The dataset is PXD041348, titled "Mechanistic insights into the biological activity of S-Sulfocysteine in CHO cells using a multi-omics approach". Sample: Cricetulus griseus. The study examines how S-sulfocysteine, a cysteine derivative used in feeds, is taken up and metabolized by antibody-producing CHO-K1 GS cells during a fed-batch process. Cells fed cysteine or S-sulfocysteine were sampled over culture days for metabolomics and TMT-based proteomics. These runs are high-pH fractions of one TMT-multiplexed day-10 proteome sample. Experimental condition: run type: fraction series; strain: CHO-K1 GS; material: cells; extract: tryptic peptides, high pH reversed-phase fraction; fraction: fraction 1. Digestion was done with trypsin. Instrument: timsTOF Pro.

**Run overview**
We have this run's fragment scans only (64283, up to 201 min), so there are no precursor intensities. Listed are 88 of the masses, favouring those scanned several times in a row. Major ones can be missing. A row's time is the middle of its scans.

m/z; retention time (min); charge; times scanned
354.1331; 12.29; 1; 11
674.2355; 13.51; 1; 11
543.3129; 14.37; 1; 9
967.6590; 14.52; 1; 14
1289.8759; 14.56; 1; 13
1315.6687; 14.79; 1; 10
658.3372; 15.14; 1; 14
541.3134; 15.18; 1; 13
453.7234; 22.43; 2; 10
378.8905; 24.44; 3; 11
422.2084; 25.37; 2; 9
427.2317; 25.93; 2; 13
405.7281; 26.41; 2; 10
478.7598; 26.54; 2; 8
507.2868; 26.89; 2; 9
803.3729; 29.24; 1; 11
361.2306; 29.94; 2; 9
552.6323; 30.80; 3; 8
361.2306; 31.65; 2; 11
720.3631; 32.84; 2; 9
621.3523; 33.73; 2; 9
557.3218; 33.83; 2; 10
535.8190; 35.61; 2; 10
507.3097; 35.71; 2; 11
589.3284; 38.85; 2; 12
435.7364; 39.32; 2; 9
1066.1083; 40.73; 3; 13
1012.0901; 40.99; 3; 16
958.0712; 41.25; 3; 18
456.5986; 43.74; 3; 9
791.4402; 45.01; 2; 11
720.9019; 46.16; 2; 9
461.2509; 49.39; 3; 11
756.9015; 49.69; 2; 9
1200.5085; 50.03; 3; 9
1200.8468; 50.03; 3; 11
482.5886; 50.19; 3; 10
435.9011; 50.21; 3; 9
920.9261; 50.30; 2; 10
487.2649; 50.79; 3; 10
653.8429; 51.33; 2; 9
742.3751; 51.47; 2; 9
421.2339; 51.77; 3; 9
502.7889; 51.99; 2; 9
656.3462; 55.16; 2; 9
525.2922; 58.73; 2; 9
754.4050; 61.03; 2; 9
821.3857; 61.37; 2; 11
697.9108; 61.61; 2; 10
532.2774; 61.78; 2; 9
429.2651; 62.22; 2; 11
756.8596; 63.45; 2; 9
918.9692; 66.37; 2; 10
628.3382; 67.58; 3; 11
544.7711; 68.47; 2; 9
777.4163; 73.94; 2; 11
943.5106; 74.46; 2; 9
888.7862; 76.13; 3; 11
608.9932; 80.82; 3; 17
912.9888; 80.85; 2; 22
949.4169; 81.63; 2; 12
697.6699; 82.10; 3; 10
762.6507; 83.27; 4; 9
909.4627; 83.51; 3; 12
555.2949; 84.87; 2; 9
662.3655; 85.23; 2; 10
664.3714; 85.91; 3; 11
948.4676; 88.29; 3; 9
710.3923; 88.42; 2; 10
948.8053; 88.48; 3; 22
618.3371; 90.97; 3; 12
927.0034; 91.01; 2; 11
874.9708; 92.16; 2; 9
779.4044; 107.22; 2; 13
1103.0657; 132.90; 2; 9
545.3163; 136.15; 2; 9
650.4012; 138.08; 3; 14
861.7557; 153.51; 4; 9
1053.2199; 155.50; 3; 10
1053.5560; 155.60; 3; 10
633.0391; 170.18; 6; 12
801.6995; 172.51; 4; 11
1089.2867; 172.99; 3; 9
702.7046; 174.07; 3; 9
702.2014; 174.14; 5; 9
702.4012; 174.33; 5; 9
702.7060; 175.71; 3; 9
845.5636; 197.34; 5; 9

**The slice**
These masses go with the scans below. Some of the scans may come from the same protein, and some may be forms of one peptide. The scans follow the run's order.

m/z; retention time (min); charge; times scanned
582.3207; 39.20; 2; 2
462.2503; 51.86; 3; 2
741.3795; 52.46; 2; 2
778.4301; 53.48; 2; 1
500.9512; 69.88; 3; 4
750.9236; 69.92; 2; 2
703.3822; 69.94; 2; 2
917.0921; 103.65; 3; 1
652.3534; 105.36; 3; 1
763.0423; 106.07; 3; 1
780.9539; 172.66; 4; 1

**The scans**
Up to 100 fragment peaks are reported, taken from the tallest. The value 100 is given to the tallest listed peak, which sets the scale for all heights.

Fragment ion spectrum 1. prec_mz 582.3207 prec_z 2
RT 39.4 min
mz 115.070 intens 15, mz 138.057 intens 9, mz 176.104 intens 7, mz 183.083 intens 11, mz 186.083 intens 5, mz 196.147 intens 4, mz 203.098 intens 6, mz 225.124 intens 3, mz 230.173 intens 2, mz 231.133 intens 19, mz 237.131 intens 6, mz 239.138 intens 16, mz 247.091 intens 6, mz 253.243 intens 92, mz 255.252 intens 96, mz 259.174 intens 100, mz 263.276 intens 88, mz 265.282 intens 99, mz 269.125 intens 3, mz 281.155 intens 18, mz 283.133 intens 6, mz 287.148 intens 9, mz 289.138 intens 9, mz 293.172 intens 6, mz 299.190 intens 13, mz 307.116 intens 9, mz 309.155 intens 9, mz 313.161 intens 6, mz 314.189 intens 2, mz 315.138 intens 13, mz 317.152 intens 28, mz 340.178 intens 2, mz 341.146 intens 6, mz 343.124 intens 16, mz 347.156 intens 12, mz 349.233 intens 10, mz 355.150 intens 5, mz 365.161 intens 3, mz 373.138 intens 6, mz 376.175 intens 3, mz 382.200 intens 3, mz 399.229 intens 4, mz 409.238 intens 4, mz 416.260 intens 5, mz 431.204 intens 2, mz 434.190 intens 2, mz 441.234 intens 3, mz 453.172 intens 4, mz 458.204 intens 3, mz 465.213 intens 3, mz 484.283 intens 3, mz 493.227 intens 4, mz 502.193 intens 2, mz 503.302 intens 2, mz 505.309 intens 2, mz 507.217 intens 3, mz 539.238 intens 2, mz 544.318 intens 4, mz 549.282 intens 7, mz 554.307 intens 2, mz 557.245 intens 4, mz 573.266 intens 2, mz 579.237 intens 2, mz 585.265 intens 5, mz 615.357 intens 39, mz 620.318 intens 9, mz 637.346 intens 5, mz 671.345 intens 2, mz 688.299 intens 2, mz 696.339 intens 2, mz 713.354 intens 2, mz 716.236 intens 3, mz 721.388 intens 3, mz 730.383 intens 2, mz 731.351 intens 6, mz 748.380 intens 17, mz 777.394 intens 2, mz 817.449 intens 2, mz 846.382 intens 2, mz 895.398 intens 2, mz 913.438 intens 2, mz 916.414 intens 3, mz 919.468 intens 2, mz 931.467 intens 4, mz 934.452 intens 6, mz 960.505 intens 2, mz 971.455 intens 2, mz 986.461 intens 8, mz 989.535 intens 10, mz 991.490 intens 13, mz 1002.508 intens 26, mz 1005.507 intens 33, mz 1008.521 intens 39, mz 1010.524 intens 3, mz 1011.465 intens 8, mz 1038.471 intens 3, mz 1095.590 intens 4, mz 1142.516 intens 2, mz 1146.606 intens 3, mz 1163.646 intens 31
What each peak is:
- 416.260: y3
- 544.318: y4
- 615.357: y5
- 730.383: y6
- 549.282: b2
- 620.318: b3
- 748.380: b4
- 399.229: y3-17
- 713.354: y6-17
- 731.351: b4-17
Potential peptides:
1. (tmtpro)-EDAQLQR: probable

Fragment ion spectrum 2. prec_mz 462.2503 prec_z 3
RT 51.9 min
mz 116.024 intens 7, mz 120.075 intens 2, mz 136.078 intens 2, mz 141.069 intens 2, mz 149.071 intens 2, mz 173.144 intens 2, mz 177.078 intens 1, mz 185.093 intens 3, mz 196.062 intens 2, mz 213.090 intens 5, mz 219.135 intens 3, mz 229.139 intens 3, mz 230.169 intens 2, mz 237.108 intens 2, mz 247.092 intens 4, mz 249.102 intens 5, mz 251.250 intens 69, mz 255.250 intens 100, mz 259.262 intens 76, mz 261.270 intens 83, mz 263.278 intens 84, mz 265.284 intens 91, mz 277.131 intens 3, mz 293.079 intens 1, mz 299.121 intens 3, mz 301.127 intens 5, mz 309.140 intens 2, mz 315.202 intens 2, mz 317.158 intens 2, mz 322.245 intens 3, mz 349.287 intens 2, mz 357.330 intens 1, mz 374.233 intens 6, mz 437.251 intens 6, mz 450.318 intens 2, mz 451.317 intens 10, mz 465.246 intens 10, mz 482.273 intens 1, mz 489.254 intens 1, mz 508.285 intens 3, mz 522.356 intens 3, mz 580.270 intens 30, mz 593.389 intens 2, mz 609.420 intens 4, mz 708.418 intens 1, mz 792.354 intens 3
What each peak is:
- 451.317: y1
- 522.356: y2
- 593.389: y3
- 708.418: y4
- 465.246: b1
- 580.270: b2
- 792.354: b4
- 437.251: a1
Potential peptides:
1. (tmtpro)-C(cam)DPDAAK(tmtpro): probable

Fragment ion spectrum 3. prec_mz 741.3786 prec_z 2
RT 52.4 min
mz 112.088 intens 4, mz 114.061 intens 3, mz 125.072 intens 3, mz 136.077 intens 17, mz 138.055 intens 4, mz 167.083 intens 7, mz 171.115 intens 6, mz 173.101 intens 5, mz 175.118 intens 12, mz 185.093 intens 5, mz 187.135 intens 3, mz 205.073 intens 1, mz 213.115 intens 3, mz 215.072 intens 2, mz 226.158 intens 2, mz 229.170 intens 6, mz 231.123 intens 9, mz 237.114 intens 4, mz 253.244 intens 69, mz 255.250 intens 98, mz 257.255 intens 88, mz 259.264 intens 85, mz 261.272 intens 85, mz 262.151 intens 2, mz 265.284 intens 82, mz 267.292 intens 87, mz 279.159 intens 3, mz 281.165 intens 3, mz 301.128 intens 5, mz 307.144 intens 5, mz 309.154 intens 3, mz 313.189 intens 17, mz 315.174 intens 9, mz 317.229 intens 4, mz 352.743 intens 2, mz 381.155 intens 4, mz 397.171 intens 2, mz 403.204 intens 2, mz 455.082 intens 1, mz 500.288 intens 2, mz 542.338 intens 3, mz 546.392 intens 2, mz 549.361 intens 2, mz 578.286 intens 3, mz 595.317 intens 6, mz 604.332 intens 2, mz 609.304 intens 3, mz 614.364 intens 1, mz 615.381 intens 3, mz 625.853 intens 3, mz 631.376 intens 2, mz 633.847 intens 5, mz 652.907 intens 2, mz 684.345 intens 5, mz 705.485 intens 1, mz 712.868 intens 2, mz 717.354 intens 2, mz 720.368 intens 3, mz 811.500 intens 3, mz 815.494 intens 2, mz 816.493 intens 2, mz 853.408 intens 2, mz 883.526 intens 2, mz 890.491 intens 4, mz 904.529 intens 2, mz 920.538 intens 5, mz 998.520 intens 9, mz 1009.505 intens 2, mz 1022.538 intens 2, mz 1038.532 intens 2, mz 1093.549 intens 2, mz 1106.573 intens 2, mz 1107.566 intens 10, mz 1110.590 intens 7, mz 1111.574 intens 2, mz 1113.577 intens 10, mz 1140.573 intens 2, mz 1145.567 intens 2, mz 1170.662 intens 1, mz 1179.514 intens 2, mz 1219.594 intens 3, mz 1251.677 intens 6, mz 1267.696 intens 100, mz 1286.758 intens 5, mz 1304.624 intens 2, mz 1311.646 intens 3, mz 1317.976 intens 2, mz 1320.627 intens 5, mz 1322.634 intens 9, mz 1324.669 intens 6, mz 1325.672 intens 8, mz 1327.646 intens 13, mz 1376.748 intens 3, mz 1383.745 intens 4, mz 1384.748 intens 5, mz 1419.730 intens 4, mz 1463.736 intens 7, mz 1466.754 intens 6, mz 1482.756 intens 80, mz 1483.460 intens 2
What each peak is:
- 175.118: y1
- 920.538: y5
- 1170.662: y7
- 1267.696: y8
- 815.494: y4-18
- 816.493: y4-17
- 112.088: imm. R-17
- 136.077: imm. Y
Potential peptides:
1. (ac)-GDPSYSEK(tmtpro)PR: probable

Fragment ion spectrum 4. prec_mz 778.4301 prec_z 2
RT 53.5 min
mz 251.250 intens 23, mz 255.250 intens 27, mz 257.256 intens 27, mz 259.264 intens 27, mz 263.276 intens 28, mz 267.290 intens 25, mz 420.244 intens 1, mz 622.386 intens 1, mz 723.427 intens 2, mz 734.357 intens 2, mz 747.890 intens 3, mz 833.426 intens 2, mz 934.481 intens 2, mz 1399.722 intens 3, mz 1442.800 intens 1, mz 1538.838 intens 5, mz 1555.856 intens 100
What each peak is:
- 622.386: y3
- 723.427: y4
- 420.244: b1
- 734.357: b4
- 833.426: b5
- 934.481: b6
- 1555.856: parent
Potential peptides:
1. (tmtpro)-DGQEVTGNK(tmtpro): probable

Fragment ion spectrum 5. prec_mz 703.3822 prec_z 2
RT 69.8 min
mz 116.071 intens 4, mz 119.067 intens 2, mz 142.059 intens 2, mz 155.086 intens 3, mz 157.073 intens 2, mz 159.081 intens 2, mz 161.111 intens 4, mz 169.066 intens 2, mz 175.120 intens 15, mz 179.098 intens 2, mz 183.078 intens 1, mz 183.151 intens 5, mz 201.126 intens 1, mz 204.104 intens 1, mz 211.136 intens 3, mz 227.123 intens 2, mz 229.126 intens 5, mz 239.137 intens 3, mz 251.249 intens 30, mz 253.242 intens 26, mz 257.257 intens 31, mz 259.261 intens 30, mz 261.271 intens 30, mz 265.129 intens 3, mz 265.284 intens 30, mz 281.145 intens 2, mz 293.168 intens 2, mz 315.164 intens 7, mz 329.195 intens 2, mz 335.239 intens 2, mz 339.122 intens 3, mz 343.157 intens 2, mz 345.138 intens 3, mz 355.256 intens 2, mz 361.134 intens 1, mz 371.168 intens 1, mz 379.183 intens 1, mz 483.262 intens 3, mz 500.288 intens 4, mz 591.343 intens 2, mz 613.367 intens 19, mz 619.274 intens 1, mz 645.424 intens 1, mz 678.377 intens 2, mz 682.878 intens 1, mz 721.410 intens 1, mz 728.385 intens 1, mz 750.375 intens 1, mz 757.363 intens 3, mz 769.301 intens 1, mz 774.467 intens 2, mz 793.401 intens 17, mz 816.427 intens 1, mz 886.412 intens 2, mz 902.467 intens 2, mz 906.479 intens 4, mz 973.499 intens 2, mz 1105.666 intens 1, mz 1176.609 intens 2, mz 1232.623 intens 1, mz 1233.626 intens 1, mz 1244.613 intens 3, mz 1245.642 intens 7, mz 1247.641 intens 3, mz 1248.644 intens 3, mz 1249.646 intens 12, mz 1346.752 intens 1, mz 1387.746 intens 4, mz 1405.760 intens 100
What each peak is:
- 175.120: y1
- 500.288: y4
- 613.367: y5
- 728.385: y6
- 902.467: y8
- 973.499: y9
- 591.343: b3
- 678.377: b4
- 793.401: b5
- 906.479: b6
- 483.262: y4-17
- 1405.760: parent
Potential peptides:
1. (tmtpro)-QASSDIPLDR: probable

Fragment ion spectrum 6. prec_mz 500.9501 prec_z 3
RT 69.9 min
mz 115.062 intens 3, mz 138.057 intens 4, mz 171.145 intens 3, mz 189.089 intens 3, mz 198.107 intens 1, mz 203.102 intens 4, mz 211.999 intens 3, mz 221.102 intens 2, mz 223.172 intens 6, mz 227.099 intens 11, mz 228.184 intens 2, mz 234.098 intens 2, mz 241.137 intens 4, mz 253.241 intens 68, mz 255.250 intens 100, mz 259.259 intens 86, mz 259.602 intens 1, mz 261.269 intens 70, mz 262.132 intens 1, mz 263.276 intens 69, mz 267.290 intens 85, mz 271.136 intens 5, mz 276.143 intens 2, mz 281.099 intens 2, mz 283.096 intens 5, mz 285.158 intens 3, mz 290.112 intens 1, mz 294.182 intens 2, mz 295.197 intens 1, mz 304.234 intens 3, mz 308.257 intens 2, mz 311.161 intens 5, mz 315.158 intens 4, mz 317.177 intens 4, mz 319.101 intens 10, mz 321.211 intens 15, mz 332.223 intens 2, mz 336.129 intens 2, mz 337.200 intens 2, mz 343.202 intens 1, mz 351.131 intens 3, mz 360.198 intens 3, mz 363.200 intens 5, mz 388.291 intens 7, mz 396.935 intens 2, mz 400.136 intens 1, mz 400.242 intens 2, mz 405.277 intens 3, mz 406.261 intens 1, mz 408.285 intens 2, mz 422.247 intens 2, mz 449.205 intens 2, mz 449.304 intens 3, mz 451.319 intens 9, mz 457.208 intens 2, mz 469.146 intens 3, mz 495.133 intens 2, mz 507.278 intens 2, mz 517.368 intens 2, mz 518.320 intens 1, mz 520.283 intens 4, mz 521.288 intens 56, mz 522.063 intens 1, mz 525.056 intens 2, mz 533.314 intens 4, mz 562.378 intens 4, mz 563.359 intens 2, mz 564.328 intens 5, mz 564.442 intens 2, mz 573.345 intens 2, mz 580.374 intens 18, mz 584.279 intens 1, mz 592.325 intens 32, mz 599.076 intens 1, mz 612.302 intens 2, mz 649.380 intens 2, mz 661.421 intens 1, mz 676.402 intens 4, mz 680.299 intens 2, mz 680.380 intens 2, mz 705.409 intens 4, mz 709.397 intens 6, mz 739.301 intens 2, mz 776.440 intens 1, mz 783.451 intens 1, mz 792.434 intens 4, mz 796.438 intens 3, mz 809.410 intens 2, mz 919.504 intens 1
What each peak is:
- 451.319: y1
- 709.397: y3
- 796.438: y4
- 406.261: b1
- 521.288: b2
- 592.325: b3
- 705.409: b4
- 792.434: b5
- 564.328: a3
Potential peptides:
1. (tmtpro)-TDAISEEK(tmtpro): confident

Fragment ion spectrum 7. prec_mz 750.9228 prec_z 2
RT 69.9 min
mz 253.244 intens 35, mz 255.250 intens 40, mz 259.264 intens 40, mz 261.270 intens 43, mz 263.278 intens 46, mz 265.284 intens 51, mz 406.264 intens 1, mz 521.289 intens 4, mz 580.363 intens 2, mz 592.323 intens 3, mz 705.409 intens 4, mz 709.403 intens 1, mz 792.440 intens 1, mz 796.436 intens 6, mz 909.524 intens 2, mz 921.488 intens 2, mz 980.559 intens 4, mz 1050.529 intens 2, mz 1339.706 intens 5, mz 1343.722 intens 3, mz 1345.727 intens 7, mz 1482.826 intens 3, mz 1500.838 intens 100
Same neutral mass as scan 6, at another charge and at about the same time. Recurring here: scan 6's b1, b2, b3, b4, b5, y3 and y4.
What each peak is:
- 580.363: y2
- 709.403: y3
- 796.436: y4
- 909.524: y5
- 980.559: y6
- 406.264: b1
- 521.289: b2
- 592.323: b3
- 705.409: b4
- 792.440: b5
- 921.488: b6
- 1050.529: b7
- 1500.838: parent
Potential peptides:
1. (tmtpro)-TDAISEEK(tmtpro): probable

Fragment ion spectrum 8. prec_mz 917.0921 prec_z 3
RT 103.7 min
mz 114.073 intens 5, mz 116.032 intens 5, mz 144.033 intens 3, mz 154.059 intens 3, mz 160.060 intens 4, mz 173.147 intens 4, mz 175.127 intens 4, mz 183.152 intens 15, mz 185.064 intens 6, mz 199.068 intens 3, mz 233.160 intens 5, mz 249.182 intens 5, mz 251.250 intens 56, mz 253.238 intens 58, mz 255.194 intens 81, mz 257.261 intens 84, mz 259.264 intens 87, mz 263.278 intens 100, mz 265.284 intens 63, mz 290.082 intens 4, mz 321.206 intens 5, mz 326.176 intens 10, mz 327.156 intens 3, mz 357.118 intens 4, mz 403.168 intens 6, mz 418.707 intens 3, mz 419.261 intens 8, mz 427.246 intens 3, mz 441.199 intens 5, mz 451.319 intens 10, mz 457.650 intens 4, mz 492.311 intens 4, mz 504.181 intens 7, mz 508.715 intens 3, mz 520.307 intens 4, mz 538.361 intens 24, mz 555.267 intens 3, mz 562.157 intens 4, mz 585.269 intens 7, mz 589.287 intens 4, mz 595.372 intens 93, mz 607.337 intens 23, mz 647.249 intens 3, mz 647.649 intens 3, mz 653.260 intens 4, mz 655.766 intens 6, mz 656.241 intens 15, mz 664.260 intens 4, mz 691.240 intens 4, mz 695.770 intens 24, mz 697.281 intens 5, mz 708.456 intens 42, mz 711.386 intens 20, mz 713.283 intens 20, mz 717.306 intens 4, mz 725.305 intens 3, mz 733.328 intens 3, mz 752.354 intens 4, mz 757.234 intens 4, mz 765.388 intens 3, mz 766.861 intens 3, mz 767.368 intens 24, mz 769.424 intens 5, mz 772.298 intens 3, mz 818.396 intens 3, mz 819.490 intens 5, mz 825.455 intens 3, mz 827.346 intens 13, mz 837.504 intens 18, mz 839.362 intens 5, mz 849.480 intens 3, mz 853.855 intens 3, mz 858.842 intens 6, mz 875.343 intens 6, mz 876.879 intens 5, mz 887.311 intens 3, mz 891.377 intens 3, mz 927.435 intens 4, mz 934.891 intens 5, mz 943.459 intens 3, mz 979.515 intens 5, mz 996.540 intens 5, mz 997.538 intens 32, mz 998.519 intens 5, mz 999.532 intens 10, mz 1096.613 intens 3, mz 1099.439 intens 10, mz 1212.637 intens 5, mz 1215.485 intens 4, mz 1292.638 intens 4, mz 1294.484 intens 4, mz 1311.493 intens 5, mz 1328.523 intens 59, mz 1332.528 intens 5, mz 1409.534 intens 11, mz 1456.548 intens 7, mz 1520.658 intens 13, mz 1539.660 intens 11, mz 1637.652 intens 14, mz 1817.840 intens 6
What each peak is:
- 451.319: y1
- 538.361: y2
- 595.372: y3
- 708.456: y4
- 837.504: y5
- 997.538: y6
- 1096.613: y7
- 711.386: y10^2
- 419.261: b1
- 520.307: b2
- 607.337: b3
- 767.368: b4
- 1099.439: b7
- 1328.523: b9
- 819.490: y5-18
- 979.515: y6-18
- 1311.493: b9-17
- 1520.658: b11-18
- 492.311: a2
- 403.168: C(cam)EI internal
- 441.199: DPID internal
- 504.181: DVC(cam)E internal
- 585.269: PIDVC(cam) internal
Potential peptides:
1. (tmtpro)-NTSC(cam)C(cam)GDNDPIDVC(cam)EIGSK(tmtpro): confident

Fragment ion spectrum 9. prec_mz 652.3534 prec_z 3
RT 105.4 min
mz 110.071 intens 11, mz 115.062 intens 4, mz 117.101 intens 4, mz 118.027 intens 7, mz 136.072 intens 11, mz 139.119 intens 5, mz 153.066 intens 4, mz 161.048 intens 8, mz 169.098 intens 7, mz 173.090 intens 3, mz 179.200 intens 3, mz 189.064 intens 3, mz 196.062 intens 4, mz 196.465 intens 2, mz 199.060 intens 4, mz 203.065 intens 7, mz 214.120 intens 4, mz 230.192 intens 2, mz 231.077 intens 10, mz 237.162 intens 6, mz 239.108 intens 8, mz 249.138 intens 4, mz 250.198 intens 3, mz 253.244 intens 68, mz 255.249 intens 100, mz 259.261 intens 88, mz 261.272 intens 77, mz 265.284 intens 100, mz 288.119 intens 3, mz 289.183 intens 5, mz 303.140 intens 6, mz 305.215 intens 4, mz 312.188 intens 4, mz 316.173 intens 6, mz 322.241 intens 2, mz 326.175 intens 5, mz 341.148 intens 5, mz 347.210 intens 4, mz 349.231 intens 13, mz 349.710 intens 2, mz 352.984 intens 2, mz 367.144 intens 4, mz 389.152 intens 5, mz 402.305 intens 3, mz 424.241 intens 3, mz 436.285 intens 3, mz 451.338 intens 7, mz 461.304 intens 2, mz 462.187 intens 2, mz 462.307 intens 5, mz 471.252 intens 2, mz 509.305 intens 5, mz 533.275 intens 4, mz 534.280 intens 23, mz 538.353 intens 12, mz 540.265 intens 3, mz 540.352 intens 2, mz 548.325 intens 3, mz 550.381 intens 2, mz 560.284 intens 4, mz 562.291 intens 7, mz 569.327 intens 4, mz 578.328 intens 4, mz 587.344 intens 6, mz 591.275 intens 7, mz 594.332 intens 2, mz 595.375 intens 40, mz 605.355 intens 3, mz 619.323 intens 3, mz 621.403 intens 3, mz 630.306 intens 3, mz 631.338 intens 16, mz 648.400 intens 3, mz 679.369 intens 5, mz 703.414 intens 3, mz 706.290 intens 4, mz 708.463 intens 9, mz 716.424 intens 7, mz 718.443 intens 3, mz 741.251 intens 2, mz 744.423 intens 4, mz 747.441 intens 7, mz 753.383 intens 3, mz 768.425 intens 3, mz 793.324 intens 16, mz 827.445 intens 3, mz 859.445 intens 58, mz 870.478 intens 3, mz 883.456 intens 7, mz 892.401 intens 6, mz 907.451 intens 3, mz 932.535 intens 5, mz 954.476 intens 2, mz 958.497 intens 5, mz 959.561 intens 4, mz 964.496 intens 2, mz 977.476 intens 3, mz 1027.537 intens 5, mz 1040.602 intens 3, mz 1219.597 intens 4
Compared with scan 8, the neutral mass is about 794.22 Da lighter. Shared peaks include that scan's y2, y3 and y4.
What each peak is:
- 538.353: y2
- 595.375: y3
- 708.463: y4
- 534.280: b2
- 631.338: b3
- 744.423: b4
- 859.445: b5
- 289.183: y3-18^2
- 716.424: a4
- 305.215: intact tag
Potential peptides:
1. (tmtpro)-NDPIDVC(cam)EIGSK(tmtpro): confident

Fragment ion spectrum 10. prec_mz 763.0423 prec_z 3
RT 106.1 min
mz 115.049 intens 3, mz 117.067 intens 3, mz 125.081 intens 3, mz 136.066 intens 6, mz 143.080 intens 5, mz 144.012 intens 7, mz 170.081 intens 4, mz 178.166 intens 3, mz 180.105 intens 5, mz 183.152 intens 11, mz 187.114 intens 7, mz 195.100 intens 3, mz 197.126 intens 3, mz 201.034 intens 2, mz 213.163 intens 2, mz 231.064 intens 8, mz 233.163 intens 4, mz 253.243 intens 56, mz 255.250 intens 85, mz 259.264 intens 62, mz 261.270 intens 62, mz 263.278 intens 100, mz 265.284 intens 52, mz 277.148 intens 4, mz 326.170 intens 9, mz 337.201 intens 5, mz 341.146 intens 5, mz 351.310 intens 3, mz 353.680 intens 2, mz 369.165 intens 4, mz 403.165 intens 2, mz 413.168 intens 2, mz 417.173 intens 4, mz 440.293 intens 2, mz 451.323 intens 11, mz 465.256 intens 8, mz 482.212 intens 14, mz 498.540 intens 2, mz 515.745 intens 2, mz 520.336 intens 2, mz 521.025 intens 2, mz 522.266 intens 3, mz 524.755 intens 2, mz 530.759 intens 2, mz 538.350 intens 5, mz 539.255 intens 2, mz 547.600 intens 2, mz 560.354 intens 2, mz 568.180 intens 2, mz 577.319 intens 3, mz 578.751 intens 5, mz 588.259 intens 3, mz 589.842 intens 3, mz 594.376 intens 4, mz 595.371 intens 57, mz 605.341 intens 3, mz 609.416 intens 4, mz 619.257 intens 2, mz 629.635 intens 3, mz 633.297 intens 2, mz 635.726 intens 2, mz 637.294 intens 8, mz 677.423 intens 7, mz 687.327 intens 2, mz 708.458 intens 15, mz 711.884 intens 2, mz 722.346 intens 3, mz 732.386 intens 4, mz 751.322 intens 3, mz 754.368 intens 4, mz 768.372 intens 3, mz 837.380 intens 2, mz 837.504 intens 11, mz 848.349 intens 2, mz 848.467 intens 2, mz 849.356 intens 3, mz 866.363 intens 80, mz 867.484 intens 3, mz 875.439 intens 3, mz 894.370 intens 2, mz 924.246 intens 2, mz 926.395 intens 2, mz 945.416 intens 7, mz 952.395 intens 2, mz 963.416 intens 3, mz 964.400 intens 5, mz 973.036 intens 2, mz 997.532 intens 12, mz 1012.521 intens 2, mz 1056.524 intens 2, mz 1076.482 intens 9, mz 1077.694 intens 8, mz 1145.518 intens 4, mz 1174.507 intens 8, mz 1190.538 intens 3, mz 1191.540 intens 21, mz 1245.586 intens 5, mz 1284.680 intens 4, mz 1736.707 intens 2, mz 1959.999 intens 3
Against scan 9, the neutral mass is about 332.07 Da heavier. The peaks in common include that scan's y2, y3 and y4. Shifted by that mass: scan 9's b2 to 866.363 (b5 here), b3 to 963.416 (b6 here), b4 to 1076.482 (b7 here).
What each peak is:
- 451.323: y1
- 538.350: y2
- 595.371: y3
- 708.458: y4
- 837.504: y5
- 997.532: y6
- 522.266: b2
- 637.294: b3
- 751.322: b4
- 866.363: b5
- 963.416: b6
- 1076.482: b7
- 1191.540: b8
- 520.336: y2-18
- 848.349: b5-18
- 945.416: b6-18
- 1174.507: b8-17
- 326.170: DPI internal
- 403.165: C(cam)EI internal
Potential peptides:
1. (tmtpro)-C(cam)GDNDPIDVC(cam)EIGSK(tmtpro): confident

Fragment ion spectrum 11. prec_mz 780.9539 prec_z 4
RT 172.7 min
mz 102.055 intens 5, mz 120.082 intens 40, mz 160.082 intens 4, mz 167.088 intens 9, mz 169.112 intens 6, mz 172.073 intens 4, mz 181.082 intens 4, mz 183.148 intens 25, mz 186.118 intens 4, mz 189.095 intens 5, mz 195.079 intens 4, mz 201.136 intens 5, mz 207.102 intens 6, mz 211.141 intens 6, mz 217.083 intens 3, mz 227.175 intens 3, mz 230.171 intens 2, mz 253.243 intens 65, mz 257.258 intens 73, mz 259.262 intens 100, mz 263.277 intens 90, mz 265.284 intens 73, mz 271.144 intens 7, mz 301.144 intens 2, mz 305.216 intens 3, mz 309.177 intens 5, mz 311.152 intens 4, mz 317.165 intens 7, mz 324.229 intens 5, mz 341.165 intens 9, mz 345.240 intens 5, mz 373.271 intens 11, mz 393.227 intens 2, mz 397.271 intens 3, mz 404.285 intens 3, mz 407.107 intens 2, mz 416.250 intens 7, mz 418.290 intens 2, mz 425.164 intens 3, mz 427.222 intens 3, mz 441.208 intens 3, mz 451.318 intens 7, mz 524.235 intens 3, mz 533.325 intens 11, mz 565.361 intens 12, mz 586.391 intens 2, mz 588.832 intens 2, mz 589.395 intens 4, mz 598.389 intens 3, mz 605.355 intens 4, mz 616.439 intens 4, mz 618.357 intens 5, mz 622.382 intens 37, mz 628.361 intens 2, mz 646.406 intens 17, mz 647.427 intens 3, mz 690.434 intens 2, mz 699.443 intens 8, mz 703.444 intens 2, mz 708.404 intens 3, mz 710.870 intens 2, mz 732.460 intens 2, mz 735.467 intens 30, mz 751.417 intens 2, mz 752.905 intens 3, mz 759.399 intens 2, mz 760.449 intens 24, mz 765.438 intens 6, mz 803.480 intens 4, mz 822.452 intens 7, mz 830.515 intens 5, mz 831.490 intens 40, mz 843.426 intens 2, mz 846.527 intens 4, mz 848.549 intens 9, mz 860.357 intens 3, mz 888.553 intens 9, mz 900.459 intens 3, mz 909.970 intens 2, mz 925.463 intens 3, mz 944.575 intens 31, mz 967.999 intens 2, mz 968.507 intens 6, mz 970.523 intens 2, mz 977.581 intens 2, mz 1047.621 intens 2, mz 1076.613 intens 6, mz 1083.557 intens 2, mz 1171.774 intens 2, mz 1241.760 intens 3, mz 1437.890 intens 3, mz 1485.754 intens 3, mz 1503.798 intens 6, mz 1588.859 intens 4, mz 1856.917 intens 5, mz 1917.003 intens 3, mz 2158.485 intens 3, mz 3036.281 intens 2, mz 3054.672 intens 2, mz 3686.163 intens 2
What each peak is:
- 451.318: y1
- 565.361: y2
- 622.382: y3
- 735.467: y4
- 848.549: y5
- 1171.774: y8
- 586.391: y8^2
- 605.355: y3-17
- 102.055: imm. E
- 305.216: intact tag
Potential peptides:
1. (tmtpro)-AIVDAALMTDETISNVPILILGNK(tmtpro) isolated at M+1: probable

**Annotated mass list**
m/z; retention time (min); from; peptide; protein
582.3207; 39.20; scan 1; (tmtpro)-EDAQLQR; Mrpl58
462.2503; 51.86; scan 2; (tmtpro)-C(cam)DPDAAK(tmtpro); inorganic diphosphatase (G3H6S8)
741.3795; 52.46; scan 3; (ac)-GDPSYSEK(tmtpro)PR; Arhgap6
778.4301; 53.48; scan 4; (tmtpro)-DGQEVTGNK(tmtpro); Arhgap6
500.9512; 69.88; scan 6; (tmtpro)-TDAISEEK(tmtpro); inorganic diphosphatase (G3H6S8)
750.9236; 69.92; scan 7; (tmtpro)-TDAISEEK(tmtpro); inorganic diphosphatase (G3H6S8)
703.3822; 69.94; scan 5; (tmtpro)-QASSDIPLDR; Mrpl58
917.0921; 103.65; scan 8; (tmtpro)-NTSC(cam)C(cam)GDNDPIDVC(cam)EIGSK(tmtpro); a variant or close relative of inorganic diphosphatase (G3H6S8)
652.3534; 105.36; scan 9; (tmtpro)-NDPIDVC(cam)EIGSK(tmtpro); inorganic diphosphatase (G3H6S8)
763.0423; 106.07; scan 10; (tmtpro)-C(cam)GDNDPIDVC(cam)EIGSK(tmtpro); inorganic diphosphatase (G3H6S8)
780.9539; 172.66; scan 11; (tmtpro)-AIVDAALMTDETISNVPILILGNK(tmtpro) isolated at M+1; inorganic diphosphatase (G3H6S8)

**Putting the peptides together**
- Scans 1 and 5: 2 peptides of Large ribosomal subunit protein mL62 (Mrpl58, A0A9J7JY12). These scans cover residues 67-76 and 171-177 of its 286 residues.
- Scans 2, 6, 7, 8, 9, 10 and 11: 6 peptides of inorganic diphosphatase (I79_006047, G3H6S8) or of its close relatives.
- Scans 3 and 4: 2 peptides of Rho GTPase activating protein 6 (Arhgap6, A0A8C2QL86). These scans cover residues 2-11 and 359-367 of its 804 residues.